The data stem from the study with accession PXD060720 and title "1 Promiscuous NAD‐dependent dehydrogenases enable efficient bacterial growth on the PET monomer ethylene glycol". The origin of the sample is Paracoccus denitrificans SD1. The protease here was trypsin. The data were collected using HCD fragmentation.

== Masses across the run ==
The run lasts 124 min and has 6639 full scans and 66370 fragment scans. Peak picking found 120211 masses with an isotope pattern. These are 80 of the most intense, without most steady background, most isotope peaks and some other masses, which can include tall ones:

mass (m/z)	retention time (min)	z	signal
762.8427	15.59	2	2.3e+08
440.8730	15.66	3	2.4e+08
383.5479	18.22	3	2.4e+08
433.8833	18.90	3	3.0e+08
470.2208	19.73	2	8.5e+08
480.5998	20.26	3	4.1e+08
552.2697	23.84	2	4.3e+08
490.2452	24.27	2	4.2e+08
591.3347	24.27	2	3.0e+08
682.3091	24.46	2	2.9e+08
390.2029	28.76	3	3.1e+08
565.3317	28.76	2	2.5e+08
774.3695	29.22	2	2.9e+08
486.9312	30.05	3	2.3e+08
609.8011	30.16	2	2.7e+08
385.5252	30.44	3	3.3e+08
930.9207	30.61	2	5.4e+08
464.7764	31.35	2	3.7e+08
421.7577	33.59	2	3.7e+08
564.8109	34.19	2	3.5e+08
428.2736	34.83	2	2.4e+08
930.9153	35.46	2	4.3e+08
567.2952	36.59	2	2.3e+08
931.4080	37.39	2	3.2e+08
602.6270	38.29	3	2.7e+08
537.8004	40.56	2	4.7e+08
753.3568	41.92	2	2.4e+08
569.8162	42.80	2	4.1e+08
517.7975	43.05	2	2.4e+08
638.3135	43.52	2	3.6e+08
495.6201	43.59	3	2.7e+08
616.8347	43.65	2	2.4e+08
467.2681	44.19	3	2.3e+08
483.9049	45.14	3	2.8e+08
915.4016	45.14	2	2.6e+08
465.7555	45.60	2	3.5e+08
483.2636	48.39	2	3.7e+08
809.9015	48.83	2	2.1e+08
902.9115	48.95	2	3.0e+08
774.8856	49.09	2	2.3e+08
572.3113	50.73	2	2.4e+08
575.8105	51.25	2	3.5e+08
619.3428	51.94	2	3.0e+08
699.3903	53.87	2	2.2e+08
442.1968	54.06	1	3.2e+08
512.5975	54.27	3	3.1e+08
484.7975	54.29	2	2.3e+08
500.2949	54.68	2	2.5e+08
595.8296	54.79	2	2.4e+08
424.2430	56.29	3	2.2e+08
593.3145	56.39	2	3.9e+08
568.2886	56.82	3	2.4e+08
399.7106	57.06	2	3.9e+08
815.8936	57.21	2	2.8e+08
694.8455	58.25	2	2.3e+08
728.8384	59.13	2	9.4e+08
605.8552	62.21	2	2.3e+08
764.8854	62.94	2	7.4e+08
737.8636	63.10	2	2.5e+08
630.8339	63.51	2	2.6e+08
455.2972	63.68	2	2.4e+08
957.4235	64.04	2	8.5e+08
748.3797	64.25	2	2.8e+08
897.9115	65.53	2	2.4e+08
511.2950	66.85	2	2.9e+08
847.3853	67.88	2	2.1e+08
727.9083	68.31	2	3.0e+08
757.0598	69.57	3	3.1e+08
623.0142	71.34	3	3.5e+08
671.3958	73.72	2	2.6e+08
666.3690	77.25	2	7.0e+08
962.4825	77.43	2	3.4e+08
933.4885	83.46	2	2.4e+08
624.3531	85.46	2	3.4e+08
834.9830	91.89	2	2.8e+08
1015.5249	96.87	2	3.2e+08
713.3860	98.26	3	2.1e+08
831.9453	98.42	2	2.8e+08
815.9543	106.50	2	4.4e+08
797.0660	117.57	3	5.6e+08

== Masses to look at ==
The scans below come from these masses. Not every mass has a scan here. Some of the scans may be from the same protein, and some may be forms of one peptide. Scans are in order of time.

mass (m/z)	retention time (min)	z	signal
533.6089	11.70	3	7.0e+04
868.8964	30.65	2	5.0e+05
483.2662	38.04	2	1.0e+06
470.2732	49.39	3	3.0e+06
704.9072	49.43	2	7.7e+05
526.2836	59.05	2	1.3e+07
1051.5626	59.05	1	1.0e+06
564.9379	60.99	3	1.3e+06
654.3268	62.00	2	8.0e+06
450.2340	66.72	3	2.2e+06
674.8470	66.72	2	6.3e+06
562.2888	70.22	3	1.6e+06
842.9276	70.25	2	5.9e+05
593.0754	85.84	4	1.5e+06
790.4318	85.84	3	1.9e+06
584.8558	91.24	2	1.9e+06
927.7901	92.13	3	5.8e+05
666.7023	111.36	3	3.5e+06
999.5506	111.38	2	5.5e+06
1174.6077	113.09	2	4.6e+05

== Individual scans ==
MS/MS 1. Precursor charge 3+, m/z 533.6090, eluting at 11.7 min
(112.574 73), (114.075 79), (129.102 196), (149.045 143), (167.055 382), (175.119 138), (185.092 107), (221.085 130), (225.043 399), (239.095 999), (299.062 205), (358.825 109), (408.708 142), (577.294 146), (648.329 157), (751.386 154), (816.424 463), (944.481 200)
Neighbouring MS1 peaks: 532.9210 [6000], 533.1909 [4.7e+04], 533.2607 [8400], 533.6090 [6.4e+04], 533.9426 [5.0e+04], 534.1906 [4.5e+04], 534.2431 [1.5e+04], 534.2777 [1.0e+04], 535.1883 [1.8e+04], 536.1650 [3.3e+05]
Assignments: 175.119 [y1 +R]; 577.294 [y5]; 648.329 [y6 +A]; 816.424 [y8 +PA]; 408.708 [y8^2+]; 944.481 [y10 +GA]; 751.386 [y15^2+]; 185.092 [b2 +PS]
Best match: PSEVNKGAPAAETTAR
Estimated confidence: 0.90
Alternative assignments: -
Protein: Pyruvate dehydrogenase complex repressor (Pden_2929, A1B669)

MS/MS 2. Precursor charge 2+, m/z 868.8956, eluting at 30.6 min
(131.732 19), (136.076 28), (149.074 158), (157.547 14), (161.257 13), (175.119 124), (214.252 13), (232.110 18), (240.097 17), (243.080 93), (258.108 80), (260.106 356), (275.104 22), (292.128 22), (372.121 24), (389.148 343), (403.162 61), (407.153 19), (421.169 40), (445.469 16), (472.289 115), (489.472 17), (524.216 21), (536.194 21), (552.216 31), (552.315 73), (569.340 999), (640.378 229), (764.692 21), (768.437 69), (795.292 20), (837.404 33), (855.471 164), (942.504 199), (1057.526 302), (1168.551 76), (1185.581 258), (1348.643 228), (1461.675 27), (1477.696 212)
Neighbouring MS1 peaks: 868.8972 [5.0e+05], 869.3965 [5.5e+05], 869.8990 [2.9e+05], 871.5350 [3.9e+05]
Assignments: 175.119 [y1 +R]; 472.289 [y4 +PSL]; 569.340 [y5 +P]; 640.378 [y6 +A]; 768.437 [y7 +Q]; 855.471 [y8 +S]; 942.504 [y9 +S]; 1057.526 [y10 +D]; 1185.581 [y11 +Q]; 1348.643 [y12 +Y]; 1477.696 [y13 +E]; 260.106 [b2 +MQ]; 389.148 [b3 +E]; 552.216 [b4 +Y]; 795.292 [b6 +QD]; 552.315 [y5-NH3]; 1168.551 [y11-NH3]; 243.080 [b2-NH3]; 372.121 [b3-NH3]; 232.110 [a2]; 524.216 [a4]; 240.097 [int QE-H2O]; 258.108 [int QE]; 292.128 [int YQ]; 403.162 [int QEY-H2O]; 407.153 [int YQD]; 421.169 [int QEY]; 136.076 [imm Y]
Best match: MQEYQDSSQAPPSLR
Estimated confidence: 0.99
Alternative assignments: -
Protein: Transcriptional regulator, IclR family (Pden_4433, A1BAF3)

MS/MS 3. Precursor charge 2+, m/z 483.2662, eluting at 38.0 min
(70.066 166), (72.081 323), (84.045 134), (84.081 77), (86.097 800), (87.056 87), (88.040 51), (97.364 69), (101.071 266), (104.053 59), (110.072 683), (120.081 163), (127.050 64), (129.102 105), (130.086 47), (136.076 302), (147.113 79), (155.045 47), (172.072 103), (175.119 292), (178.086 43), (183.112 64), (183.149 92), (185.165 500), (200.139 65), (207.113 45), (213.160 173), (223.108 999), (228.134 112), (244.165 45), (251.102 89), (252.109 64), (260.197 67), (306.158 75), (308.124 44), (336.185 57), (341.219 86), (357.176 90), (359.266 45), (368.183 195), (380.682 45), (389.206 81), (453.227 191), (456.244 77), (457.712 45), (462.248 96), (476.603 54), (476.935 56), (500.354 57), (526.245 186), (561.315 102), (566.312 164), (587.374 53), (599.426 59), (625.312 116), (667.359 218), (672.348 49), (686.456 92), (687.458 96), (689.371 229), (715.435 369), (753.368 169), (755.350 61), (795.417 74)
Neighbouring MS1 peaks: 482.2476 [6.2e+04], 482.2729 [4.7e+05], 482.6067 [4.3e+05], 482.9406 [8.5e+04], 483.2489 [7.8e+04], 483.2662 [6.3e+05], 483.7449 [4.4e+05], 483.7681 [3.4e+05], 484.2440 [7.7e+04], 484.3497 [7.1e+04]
Assignments: 147.113 [y1 +K]; 260.197 [y2 +L]; 359.266 [y3 +V]; 587.374 [y5 +VE]; 715.435 [y7 +GA]; 251.102 [b2 +SY]; 308.124 [b3 +G]; 129.102 [y1-H2O]; 130.086 [y1-NH3]; 223.108 [a2]; 228.134 [int GAV]; 357.176 [int GAVE]; 72.081 [imm V]; 84.045 [imm E-H2O]; 84.081 [imm K-NH3]; 86.097 [imm L/I]; 136.076 [imm Y]
Best match: SYGAVEVLK
Estimated confidence: 0.85
Alternative assignments: anything else (prob. 0.15)
Protein: Amino acid ABC transporter ATP-binding protein, PAAT family (Pden_4668, A1BB35)
Another precursor seems to contribute: GNQTLFMR (2+, m/z 483.74): 172.072 [b2]; 175.119 [y1]; 306.158 [y2]; 453.227 [y3]; 566.312 [y4]; 667.359 [y5]; 795.417 [y6]

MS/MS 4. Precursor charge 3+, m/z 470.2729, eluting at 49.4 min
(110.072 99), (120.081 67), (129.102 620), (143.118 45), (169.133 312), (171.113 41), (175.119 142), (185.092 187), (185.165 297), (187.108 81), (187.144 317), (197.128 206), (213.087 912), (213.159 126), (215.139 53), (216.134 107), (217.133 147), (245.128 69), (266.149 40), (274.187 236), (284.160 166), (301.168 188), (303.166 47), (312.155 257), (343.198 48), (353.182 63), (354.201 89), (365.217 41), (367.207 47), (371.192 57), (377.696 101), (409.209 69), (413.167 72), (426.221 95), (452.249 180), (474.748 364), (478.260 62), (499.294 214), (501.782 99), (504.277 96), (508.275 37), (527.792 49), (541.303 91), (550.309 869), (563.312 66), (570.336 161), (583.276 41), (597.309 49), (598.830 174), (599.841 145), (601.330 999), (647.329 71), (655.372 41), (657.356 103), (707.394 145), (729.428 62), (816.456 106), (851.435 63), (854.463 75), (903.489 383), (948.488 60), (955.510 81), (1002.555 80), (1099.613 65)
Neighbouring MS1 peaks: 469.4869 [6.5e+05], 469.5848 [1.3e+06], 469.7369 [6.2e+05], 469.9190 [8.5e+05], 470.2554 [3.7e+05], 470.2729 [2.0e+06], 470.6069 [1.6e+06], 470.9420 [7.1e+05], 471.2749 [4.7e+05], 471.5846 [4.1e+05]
Assignments: 175.119 [y1 +R]; 499.294 [y4 +PVQ]; 570.336 [y5 +A]; 707.394 [y6 +H]; 354.201 [y6^2+]; 854.463 [y7 +F]; 955.510 [y8 +T]; 478.260 [y8^2+]; 527.792 [y9^2+ +V]; 563.312 [y10^2+ +A]; 598.830 [y11^2+ +A]; 655.372 [y12^2+ +L]; 213.159 [b2 +VL]; 185.165 [a2]; 110.072 [imm H]; 120.081 [imm F]
Best match: VLAAVTFHAPVQR
Estimated confidence: 0.99
Alternative assignments: -
Protein: Transcriptional regulator, IclR family (Pden_4433, A1BAF3)

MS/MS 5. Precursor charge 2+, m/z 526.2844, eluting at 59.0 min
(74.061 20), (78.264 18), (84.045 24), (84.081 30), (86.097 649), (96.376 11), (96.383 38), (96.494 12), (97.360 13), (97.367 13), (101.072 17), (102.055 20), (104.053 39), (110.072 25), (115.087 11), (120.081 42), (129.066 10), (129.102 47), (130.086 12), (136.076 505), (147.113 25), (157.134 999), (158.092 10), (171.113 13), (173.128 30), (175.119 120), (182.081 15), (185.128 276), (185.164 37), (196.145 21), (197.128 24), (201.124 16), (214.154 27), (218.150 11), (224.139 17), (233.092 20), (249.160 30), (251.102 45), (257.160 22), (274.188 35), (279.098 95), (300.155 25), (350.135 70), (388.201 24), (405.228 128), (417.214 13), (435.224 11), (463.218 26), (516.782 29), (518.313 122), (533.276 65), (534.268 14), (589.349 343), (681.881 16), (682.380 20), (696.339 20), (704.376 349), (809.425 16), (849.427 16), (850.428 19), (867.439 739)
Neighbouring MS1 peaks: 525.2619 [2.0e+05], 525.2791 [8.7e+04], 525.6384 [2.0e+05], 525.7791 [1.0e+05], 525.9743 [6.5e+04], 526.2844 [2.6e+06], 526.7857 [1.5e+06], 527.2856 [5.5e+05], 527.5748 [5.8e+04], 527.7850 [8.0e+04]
Assignments: 175.119 [y1 +R]; 274.188 [y2 +V]; 405.228 [y3 +M]; 518.313 [y4 +I]; 589.349 [y5 +A]; 704.376 [y6 +D]; 867.439 [y7 +Y]; 185.128 [b2 +AI]; 463.218 [b4 +YD]; 158.092 [y1-NH3]; 257.160 [y2-NH3]; 388.201 [y3-NH3]; 849.427 [y7-H2O]; 157.134 [a2]; 435.224 [a4]; 251.102 [int YD-CO]; 279.098 [int YD]; 300.155 [int DAI]; 350.135 [int YDA]; 86.097 [imm L/I]; 104.053 [imm M]; 136.076 [imm Y]
Best match: AIYDAIMVR
Estimated confidence: 0.99
Alternative assignments: -
Protein: Pyruvate dehydrogenase complex repressor (Pden_2929, A1B669)

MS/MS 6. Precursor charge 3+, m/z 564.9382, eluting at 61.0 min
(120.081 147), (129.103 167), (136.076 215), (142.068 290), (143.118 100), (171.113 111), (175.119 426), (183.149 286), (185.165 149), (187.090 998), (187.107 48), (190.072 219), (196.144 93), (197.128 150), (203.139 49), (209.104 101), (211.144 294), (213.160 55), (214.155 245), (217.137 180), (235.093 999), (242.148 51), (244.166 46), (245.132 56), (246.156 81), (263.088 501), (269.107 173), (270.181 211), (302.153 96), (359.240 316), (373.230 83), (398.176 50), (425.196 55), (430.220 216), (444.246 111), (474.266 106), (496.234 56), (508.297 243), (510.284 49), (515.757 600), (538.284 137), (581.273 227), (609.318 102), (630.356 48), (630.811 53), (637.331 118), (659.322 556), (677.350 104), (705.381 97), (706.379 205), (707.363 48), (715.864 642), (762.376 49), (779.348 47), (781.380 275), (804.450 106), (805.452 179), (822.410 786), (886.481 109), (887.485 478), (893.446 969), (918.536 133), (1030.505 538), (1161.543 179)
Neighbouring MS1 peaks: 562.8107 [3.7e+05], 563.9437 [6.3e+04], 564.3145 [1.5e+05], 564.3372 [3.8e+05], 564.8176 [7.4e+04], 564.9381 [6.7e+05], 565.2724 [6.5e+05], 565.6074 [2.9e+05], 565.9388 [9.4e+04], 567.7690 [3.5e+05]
Assignments: 175.119 [y1 +R]; 246.156 [y2 +A]; 359.240 [y3 +L]; 474.266 [y4 +D]; 637.331 [y5 +Y]; 822.410 [y7 +GQ]; 893.446 [y8 +A]; 1030.505 [y9 +H]; 515.757 [y9^2+]; 1161.543 [y10 +M]; 581.273 [y10^2+]; 630.811 [y11^2+ +V]; 659.322 [y12^2+ +G]; 715.864 [y13^2+ +L]; 781.380 [y14^2+ +M]; 263.088 [b2 +MM]; 235.093 [a2]; 143.118 [int LG-CO]; 171.113 [int LG]; 209.104 [int HA]; 217.137 [int ML-CO]; 245.132 [int ML]; 269.107 [int MH]; 270.181 [int LGV]; 302.153 [int MLG]; 425.196 [int GVMH]; 136.076 [imm Y]
Best match: MMLGVMHAGQYDLAR
Estimated confidence: 0.99
Alternative assignments: -
Protein: Transcriptional regulator, IclR family (Pden_4433, A1BAF3)

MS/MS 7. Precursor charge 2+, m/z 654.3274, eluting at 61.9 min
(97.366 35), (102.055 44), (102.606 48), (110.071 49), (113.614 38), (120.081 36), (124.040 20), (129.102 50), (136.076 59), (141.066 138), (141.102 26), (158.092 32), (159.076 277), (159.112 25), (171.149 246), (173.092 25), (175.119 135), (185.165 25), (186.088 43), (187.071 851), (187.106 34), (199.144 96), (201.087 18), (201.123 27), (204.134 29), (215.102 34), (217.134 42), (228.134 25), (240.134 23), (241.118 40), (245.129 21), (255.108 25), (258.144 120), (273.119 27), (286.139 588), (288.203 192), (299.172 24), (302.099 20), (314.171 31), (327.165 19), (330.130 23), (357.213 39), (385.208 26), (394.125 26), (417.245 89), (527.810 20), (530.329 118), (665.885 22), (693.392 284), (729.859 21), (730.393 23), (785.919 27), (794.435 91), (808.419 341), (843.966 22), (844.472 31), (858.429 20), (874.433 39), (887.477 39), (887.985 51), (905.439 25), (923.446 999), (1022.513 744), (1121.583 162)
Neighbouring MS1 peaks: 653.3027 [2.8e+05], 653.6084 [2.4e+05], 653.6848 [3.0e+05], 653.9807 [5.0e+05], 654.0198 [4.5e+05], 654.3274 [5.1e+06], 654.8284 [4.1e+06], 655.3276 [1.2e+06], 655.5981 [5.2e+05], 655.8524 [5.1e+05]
Assignments: 175.119 [y1 +R]; 288.203 [y2 +L]; 417.245 [y3 +E]; 530.329 [y4 +L]; 693.392 [y5 +Y]; 808.419 [y6 +D]; 923.446 [y7 +D]; 1022.513 [y8 +V]; 1121.583 [y9 +V]; 187.071 [b2 +GE]; 286.139 [b3 +V]; 385.208 [b4 +V]; 158.092 [y1-NH3]; 905.439 [y7-H2O]; 159.076 [a2]; 258.144 [a3]; 357.213 [a4]; 171.149 [int VV-CO]; 187.106 [int VD-CO]; 199.144 [int VV]; 215.102 [int VD]; 314.171 [int VVD]; 330.130 [int VDD]; 394.125 [int DDY]; 102.055 [imm E]; 136.076 [imm Y]
Best match: GEVVDDYLELR
Estimated confidence: 0.99
Alternative assignments: -
Protein: Pyruvate dehydrogenase complex repressor (Pden_2929, A1B669)

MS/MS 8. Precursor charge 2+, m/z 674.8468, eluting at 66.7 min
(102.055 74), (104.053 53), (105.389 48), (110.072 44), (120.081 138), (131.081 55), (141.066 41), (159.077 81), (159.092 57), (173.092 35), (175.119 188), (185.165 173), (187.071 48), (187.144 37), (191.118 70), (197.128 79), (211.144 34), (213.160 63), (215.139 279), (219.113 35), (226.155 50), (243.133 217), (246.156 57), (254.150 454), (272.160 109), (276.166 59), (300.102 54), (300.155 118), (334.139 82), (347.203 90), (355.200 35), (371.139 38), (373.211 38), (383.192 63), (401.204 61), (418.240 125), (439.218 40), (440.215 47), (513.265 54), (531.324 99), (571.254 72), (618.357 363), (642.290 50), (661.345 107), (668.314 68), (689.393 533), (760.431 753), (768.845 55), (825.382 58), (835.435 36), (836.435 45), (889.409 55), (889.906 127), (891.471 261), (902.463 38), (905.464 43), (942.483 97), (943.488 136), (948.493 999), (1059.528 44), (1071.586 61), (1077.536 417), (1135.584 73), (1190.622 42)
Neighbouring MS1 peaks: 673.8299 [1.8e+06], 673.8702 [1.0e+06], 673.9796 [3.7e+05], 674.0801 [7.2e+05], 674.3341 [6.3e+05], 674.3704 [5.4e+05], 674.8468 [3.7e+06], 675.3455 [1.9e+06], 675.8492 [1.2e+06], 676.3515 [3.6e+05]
Assignments: 175.119 [y1 +R]; 276.166 [y2 +T]; 347.203 [y3 +A]; 418.240 [y4 +A]; 531.324 [y5 +L]; 618.357 [y6 +S]; 689.393 [y7 +A]; 760.431 [y8 +A]; 891.471 [y9 +M]; 948.493 [y10 +G]; 1077.536 [y11 +E]; 1190.622 [y12 +L]; 159.077 [b2 +GT]; 272.160 [b3 +L]; 401.204 [b4 +E]; 1059.528 [y11-H2O]; 141.066 [b2-H2O]; 254.150 [b3-H2O]; 383.192 [b4-H2O]; 440.215 [b5-H2O]; 571.254 [b6-H2O]; 642.290 [b7-H2O]; 131.081 [a2]; 373.211 [a4]; 173.092 [int AT]; 187.071 [int EG]; 187.144 [int TL-CO]; 197.128 [int TL-H2O]; 215.139 [int TL]; 243.133 [int LE]; 300.155 [int LEG]; 102.055 [imm E]; 104.053 [imm M]
Best match: GTLEGMAASLAATR
Estimated confidence: 0.99
Alternative assignments: -
Protein: Pyruvate dehydrogenase complex repressor (Pden_2929, A1B669)

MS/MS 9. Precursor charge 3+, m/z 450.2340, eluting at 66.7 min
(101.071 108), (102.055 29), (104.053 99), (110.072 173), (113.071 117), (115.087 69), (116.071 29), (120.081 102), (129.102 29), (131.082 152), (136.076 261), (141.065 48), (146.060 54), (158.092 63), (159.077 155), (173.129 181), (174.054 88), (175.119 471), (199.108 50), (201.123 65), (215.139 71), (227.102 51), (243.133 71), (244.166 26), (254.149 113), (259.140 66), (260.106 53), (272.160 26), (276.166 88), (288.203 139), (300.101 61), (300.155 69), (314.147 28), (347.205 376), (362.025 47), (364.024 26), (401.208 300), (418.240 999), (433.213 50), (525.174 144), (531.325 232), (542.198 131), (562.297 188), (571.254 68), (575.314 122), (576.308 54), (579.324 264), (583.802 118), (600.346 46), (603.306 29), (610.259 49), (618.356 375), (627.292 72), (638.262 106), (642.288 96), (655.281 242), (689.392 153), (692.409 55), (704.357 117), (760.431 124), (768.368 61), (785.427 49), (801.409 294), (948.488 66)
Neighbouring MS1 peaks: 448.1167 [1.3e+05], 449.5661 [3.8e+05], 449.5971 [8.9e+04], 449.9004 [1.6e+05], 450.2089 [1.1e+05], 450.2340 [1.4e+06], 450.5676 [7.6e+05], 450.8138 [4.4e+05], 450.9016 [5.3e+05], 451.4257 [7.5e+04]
Same neutral mass as scan 8, in a different charge state and at about the same time. The peaks in common include that scan's y2, y3, y4, y5, y6, y7, y8 and y10.
Assignments: 175.119 [y1 +R]; 276.166 [y2 +T]; 347.205 [y3 +A]; 418.240 [y4 +A]; 531.325 [y5 +L]; 618.356 [y6 +S]; 689.392 [y7 +A]; 760.431 [y8 +A]; 948.488 [y10 +GM]; 159.077 [b2 +GT]; 272.160 [b3 +L]; 158.092 [y1-NH3]; 259.140 [y2-NH3]; 600.346 [y6-H2O]; 141.065 [b2-H2O]; 254.149 [b3-H2O]; 571.254 [b6-H2O]; 642.288 [b7-H2O]; 131.082 [a2]; 244.166 [a3]; 173.129 [int SL-CO]; 201.123 [int SL]; 215.139 [int TL]; 243.133 [int LE]; 260.106 [int GMA]; 300.155 [int LEG]; 102.055 [imm E]; 104.053 [imm M]
Best match: GTLEGMAASLAATR
Estimated confidence: 0.99
Alternative assignments: -
Protein: Pyruvate dehydrogenase complex repressor (Pden_2929, A1B669)

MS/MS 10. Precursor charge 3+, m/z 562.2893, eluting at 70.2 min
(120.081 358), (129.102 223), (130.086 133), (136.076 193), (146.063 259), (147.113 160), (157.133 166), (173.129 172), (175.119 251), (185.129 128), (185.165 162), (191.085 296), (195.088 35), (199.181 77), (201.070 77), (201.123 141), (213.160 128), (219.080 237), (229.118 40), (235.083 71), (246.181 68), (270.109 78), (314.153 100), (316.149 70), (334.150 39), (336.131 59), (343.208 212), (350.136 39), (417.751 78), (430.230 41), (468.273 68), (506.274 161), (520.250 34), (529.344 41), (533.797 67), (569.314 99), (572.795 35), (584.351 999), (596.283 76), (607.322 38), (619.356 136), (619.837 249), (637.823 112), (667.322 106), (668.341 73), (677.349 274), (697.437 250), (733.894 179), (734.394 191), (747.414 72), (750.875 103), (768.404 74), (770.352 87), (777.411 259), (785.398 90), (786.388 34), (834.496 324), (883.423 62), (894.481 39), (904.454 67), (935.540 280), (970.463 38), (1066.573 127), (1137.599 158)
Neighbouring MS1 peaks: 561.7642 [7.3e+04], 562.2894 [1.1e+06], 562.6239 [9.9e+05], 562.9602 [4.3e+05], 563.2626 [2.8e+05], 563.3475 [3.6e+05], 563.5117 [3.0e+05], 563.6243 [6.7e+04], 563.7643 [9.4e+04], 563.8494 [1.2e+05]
Assignments: 175.119 [y1 +R]; 584.351 [y5]; 697.437 [y6 +L]; 834.496 [y7 +H]; 417.751 [y7^2+]; 935.540 [y8 +T]; 468.273 [y8^2+]; 1066.573 [y9 +M]; 533.797 [y9^2+]; 569.314 [y10^2+ +A]; 619.837 [y11^2+ +T]; 677.349 [y12^2+ +D]; 733.894 [y13^2+ +L]; 777.411 [y14^2+ +S]; 219.080 [b2 +MS]; 668.341 [y12-H2O^2+]; 768.404 [y14-H2O^2+]; 201.070 [b2-H2O]; 314.153 [b3-H2O]; 191.085 [a2]; 157.133 [int AL-CO]; 173.129 [int SL-CO]; 185.129 [int AL]; 201.123 [int SL]; 229.118 [int LD]; 316.149 [int SLD]; 734.394 [y13^2+ isotope]
Best match: MSLDTAMTHLPALQR
Estimated confidence: 0.99
Alternative assignments: -
Protein: Transcriptional regulator, IclR family (Pden_4433, A1BAF3)

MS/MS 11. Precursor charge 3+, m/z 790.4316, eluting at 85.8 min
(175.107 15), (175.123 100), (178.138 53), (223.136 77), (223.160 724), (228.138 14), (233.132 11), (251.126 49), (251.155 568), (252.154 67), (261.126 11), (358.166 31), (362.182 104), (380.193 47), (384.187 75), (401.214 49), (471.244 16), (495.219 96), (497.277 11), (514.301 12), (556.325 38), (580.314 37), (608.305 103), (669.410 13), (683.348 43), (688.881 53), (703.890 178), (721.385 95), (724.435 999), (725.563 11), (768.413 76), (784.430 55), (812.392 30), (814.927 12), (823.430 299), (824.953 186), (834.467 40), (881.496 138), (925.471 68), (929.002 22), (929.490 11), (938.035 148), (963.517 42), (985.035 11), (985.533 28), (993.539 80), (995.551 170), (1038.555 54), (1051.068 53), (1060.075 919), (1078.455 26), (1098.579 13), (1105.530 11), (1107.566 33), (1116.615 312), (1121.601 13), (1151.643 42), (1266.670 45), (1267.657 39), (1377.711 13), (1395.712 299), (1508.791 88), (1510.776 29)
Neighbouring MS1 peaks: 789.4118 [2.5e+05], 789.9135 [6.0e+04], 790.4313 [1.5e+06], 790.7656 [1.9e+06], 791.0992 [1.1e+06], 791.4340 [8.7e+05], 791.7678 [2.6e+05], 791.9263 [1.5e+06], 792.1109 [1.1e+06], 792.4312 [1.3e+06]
Assignments: 401.214 [y3 +PER]; 514.301 [y4 +L]; 724.435 [y6 +PL]; 993.539 [y9 +PGD]; 497.277 [y9^2+]; 703.890 [y13^2+]; 768.413 [y14^2+ +E]; 824.953 [y15^2+ +L]; 881.496 [y16^2+ +I]; 938.035 [y17^2+ +L]; 995.551 [y18^2+ +D]; 1060.075 [y19^2+ +E]; 1116.615 [y20^2+ +I]; 380.193 [b3 +HIE]; 495.219 [b4 +D]; 608.305 [b5 +L]; 721.385 [b6 +I]; 834.467 [b7 +L]; 963.517 [b8 +E]; 1107.566 [b10 +GS]; 688.881 [b12^2+ +LR]; 823.430 [b15^2+ +PGD]; 985.035 [b18^2+ +PLL]; 384.187 [y3-NH3]; 1051.068 [y19-H2O^2+]; 362.182 [b3-H2O]; 814.927 [b15-NH3^2+]; 784.430 [precursor-H2O^3+]; 471.244 [int IEDL]
Best match: HIEDLILEGSLRPGDPLLPER
Estimated confidence: 0.99
Alternative assignments: -
Protein: Pyruvate dehydrogenase complex repressor (Pden_2929, A1B669)

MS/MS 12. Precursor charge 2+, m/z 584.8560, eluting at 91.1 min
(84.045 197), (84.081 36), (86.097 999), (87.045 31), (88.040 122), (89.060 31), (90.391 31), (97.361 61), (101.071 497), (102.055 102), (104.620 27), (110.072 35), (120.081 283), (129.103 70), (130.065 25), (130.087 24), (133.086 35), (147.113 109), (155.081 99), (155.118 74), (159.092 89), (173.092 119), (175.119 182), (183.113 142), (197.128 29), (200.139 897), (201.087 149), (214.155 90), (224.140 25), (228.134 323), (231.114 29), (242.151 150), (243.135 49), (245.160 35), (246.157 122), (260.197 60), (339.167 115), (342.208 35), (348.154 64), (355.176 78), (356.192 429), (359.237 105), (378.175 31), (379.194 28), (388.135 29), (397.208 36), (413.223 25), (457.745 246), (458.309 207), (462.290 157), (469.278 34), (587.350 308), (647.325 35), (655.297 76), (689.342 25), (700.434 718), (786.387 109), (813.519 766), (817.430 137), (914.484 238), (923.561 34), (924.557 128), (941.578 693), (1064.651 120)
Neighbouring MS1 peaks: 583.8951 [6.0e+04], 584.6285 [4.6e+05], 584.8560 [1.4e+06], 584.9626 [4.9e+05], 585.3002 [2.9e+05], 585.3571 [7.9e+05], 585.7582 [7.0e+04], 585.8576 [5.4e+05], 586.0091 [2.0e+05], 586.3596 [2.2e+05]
Assignments: 175.119 [y1 +R]; 246.157 [y2 +A]; 359.237 [y3 +L]; 458.309 [y4 +V]; 587.350 [y5 +E]; 700.434 [y6 +L]; 813.519 [y7 +I]; 941.578 [y8 +Q]; 228.134 [b2 +NL]; 356.192 [b3 +Q]; 469.278 [b4 +I]; 923.561 [b8]; 924.557 [y8-NH3]; 462.290 [y8-H2O^2+]; 339.167 [b3-NH3]; 200.139 [a2]; 214.155 [int LQ-CO]; 242.151 [int LQ]; 243.135 [int LE]; 84.045 [imm E-H2O]; 86.097 [imm L/I]; 101.071 [imm Q]; 102.055 [imm E]
Best match: NLQILEVLAR
Estimated confidence: 0.99
Alternative assignments: -
Protein: Transcriptional regulator, IclR family (Pden_4433, A1BAF3)
Another precursor seems to contribute: AEFFTELPGIEEEIK (3+, m/z 584.63): 147.113 [y1]; 201.087 [b2]; 260.197 [y2]; 348.154 [b3]; 647.325 [y5]; 817.430 [y7]; 914.484 [y8]

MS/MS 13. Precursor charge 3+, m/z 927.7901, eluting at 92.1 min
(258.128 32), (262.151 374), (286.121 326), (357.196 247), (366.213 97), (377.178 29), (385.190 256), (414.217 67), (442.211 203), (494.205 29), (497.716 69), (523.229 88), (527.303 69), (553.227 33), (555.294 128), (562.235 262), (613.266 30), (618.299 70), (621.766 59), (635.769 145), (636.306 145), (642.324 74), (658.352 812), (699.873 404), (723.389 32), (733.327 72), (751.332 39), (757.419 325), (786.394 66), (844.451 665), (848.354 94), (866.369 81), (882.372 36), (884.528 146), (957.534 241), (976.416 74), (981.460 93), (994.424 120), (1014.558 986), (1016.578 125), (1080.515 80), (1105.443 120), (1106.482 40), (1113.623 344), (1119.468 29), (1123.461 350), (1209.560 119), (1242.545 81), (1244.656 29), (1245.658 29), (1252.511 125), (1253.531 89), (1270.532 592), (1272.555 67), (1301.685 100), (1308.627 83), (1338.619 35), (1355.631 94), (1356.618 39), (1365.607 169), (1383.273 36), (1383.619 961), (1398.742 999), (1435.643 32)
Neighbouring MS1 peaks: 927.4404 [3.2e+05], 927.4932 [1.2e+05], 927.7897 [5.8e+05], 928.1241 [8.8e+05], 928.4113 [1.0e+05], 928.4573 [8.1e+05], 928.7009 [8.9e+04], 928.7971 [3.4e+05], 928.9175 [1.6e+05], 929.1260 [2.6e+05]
Assignments: 262.151 [y2 +SR]; 377.178 [y3 +D]; 658.352 [y6 +PAL]; 757.419 [y7 +V]; 844.451 [y8 +S]; 957.534 [y9 +I]; 1014.558 [y10 +G]; 1113.623 [y11 +V]; 1244.656 [y12 +M]; 1301.685 [y13 +G]; 1398.742 [y14 +P]; 699.873 [y14^2+]; 523.229 [b5]; 636.306 [b6 +I]; 751.332 [b7 +D]; 866.369 [b8 +D]; 994.424 [b9 +Q]; 497.716 [b9^2+]; 1123.461 [b10 +E]; 562.235 [b10^2+]; 1270.532 [b11 +F]; 635.769 [b11^2+]; 1383.619 [b12 +I]; 414.217 [y8-NH3^2+]; 618.299 [b6-H2O]; 733.327 [b7-H2O]; 848.354 [b8-H2O]; 976.416 [b9-H2O]; 1105.443 [b10-H2O]; 553.227 [b10-H2O^2+]; 1252.511 [b11-H2O]; 1365.607 [b12-H2O]; 1242.545 [a11]; 286.121 [int PGM]; 385.190 [int PGMV]; 442.211 [int PGMVG]; 555.294 [int PGMVGI]; 1245.658 [y12 isotope]
Best match: EQGHAIDDQEFIPGMVGISVPALDSR
Estimated confidence: 0.99
Alternative assignments: -
Protein: Transcriptional regulator, IclR family (Pden_4433, A1BAF3)

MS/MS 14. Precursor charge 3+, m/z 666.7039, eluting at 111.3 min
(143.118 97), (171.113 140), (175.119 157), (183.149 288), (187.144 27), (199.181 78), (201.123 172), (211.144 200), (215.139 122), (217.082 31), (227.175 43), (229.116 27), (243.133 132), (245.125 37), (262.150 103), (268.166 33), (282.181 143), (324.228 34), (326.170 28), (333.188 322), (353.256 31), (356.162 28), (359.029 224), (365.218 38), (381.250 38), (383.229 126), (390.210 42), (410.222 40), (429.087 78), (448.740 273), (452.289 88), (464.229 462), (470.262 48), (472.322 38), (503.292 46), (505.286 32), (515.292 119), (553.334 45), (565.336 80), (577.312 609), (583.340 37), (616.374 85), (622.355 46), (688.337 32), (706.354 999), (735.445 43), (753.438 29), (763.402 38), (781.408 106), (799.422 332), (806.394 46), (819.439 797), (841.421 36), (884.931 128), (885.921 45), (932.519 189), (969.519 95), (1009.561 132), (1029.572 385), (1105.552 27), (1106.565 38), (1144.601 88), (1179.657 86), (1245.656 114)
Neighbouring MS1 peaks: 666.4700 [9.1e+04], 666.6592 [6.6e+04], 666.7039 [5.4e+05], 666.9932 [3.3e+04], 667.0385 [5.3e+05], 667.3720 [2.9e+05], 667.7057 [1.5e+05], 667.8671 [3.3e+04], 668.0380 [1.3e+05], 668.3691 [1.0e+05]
Assignments: 175.119 [y1 +R]; 262.150 [y2 +S]; 333.188 [y3 +A]; 464.229 [y4 +M]; 577.312 [y5 +L]; 706.354 [y6 +E]; 819.439 [y7 +I]; 410.222 [y7^2+]; 932.519 [y8 +L]; 1029.572 [y9 +P]; 515.292 [y9^2+]; 1144.601 [y10 +D]; 1245.656 [y11 +T]; 171.113 [b2 +VA]; 268.166 [b3 +P]; 381.250 [b4 +L]; 452.289 [b5 +A]; 553.334 [b6 +T]; 969.519 [b10]; 1179.657 [b12 +PL]; 245.125 [y2-NH3]; 688.337 [y6-H2O]; 622.355 [b7-H2O]; 735.445 [b8-H2O]; 143.118 [a2]; 353.256 [a4]; 183.149 [int PL-CO]; 187.144 [int IT-CO]; 199.181 [int LI-CO]; 201.123 [int SI]; 211.144 [int PL]; 215.139 [int IT]; 217.082 [int TD]; 227.175 [int LI]; 243.133 [int IE]; 282.181 [int APL]; 324.228 [int PLI]; 326.170 [int DPL]; 383.229 [int PLAT]; 470.262 [int PLATS]
Best match: VAPLATSITDPLIELMASR
Estimated confidence: 0.99
Alternative assignments: -
Protein: Pyruvate dehydrogenase complex repressor (Pden_2929, A1B669)

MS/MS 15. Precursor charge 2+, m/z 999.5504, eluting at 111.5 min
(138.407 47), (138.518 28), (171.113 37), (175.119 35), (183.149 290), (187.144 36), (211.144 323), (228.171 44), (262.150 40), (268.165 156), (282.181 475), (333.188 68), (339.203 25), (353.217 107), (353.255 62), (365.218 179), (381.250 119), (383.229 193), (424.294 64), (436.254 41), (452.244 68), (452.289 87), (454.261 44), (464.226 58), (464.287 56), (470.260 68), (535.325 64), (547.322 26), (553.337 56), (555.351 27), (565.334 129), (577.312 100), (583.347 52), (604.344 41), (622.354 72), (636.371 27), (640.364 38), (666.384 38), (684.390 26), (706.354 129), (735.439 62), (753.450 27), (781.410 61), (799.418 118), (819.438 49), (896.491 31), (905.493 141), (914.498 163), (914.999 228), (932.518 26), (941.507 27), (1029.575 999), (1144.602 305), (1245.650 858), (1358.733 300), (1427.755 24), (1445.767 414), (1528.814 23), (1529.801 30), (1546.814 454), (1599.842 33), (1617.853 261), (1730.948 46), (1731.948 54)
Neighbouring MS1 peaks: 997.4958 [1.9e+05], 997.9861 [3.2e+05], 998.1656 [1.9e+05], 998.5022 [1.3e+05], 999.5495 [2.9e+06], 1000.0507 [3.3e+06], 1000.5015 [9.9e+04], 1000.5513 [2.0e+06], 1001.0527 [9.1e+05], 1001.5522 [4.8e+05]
The same neutral mass as scan 14, in a different charge state and at about the same time. Recurring here: that scan's y4, y5, y6, y7, y8, y9, y10 and y11.
Assignments: 175.119 [y1 +R]; 262.150 [y2 +S]; 333.188 [y3 +A]; 464.226 [y4 +M]; 577.312 [y5 +L]; 706.354 [y6 +E]; 819.438 [y7 +I]; 932.518 [y8 +L]; 1029.575 [y9 +P]; 1144.602 [y10 +D]; 1245.650 [y11 +T]; 1358.733 [y12 +I]; 1445.767 [y13 +S]; 1546.814 [y14 +T]; 1617.853 [y15 +A]; 1730.948 [y16 +L]; 914.498 [y17^2+ +P]; 171.113 [b2 +VA]; 268.165 [b3 +P]; 381.250 [b4 +L]; 452.289 [b5 +A]; 553.337 [b6 +T]; 640.364 [b7 +S]; 753.450 [b8 +I]; 1427.755 [y13-H2O]; 1528.814 [y14-H2O]; 1599.842 [y15-H2O]; 905.493 [y17-H2O^2+]; 941.507 [y18-NH3^2+]; 535.325 [b6-H2O]; 622.354 [b7-H2O]; 735.439 [b8-H2O]; 353.255 [a4]; 424.294 [a5]; 183.149 [int PL-CO]; 211.144 [int PL]; 282.181 [int APL]; 353.217 [int APLA]; 383.229 [int PLAT]; 470.260 [int PLATS]; 583.347 [int PLATSI]; 914.999 [y17^2+ isotope]; 1731.948 [y16 isotope]
Best match: VAPLATSITDPLIELMASR
Estimated confidence: 0.99
Alternative assignments: -
Protein: Pyruvate dehydrogenase complex repressor (Pden_2929, A1B669)

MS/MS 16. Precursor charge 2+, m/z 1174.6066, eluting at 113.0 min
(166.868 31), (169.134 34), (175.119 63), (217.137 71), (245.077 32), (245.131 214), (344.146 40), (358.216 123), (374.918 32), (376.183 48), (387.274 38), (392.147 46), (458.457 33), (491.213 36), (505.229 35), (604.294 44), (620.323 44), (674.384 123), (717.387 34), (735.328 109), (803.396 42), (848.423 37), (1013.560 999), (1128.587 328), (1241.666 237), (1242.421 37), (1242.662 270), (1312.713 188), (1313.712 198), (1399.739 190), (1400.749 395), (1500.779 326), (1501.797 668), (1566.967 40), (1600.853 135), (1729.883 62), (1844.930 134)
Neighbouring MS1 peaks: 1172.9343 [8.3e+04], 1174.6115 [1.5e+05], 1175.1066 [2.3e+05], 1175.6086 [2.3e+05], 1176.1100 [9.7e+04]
Assignments: 175.119 [y1 +R]; 387.274 [y3 +VL]; 674.384 [y6 +TGE]; 1013.560 [y9 +PEL]; 1128.587 [y10 +D]; 1241.666 [y11 +L]; 1312.713 [y12 +A]; 1399.739 [y13 +S]; 1500.779 [y14 +T]; 245.131 [b2 +LM]; 358.216 [b3 +L]; 848.423 [b7]; 217.137 [a2]; 245.077 [int DE]; 344.146 [int DEV]; 392.147 [int FDE]; 491.213 [int FDEV]; 505.229 [int LFDE]; 1242.662 [y11 isotope]; 1313.712 [y12 isotope]
Best match: LMLFDEVTSALDPELTGEVLR
Estimated confidence: 0.99
Alternative assignments: -
Protein: Amino acid ABC transporter ATP-binding protein, PAAT family (Pden_4668, A1BB35)

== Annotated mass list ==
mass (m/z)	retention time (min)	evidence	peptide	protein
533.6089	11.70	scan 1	PSEVNKGAPAAETTAR	Pyruvate dehydrogenase complex repressor (A1B669)
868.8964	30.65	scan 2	MQEYQDSSQAPPSLR	Transcriptional regulator, IclR family (A1BAF3)
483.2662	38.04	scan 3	SYGAVEVLK	Amino acid ABC transporter ATP-binding protein, PAAT family (A1BB35)
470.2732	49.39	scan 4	VLAAVTFHAPVQR	Transcriptional regulator, IclR family (A1BAF3)
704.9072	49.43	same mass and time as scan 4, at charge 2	VLAAVTFHAPVQR	Transcriptional regulator, IclR family (A1BAF3)
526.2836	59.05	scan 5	AIYDAIMVR	Pyruvate dehydrogenase complex repressor (A1B669)
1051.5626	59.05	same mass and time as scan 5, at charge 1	AIYDAIMVR	Pyruvate dehydrogenase complex repressor (A1B669)
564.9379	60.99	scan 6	MMLGVMHAGQYDLAR	Transcriptional regulator, IclR family (A1BAF3)
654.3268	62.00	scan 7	GEVVDDYLELR	Pyruvate dehydrogenase complex repressor (A1B669)
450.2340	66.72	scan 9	GTLEGMAASLAATR	Pyruvate dehydrogenase complex repressor (A1B669)
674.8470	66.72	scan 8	GTLEGMAASLAATR	Pyruvate dehydrogenase complex repressor (A1B669)
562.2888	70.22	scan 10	MSLDTAMTHLPALQR	Transcriptional regulator, IclR family (A1BAF3)
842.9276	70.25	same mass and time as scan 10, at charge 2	MSLDTAMTHLPALQR	Transcriptional regulator, IclR family (A1BAF3)
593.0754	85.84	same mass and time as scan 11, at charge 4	HIEDLILEGSLRPGDPLLPER	Pyruvate dehydrogenase complex repressor (A1B669)
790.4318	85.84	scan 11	HIEDLILEGSLRPGDPLLPER	Pyruvate dehydrogenase complex repressor (A1B669)
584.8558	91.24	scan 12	NLQILEVLAR	Transcriptional regulator, IclR family (A1BAF3)
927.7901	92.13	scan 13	EQGHAIDDQEFIPGMVGISVPALDSR	Transcriptional regulator, IclR family (A1BAF3)
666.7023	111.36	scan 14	VAPLATSITDPLIELMASR	Pyruvate dehydrogenase complex repressor (A1B669)
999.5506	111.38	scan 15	VAPLATSITDPLIELMASR	Pyruvate dehydrogenase complex repressor (A1B669)
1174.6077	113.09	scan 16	LMLFDEVTSALDPELTGEVLR	Amino acid ABC transporter ATP-binding protein, PAAT family (A1BB35)

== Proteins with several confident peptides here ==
- Scans 1, 5, 7, 8, 9, 11, 14 and 15: 6 peptides of Pyruvate dehydrogenase complex repressor (Pden_2929, A1B669). These scans cover residues 2-38, 74-117 and 203-211 of its 257 residues.
- Scans 2, 4, 6, 10, 12 and 13: 6 peptides of Transcriptional regulator, IclR family (Pden_4433, A1BAF3). These scans cover residues 1-25, 77-91, 190-215 and 218-245 of its 254 residues.
- Scans 3 and 16: 2 peptides of Amino acid ABC transporter ATP-binding protein, PAAT family (Pden_4668, A1BB35). These scans cover residues 33-41 and 180-200 of its 262 residues.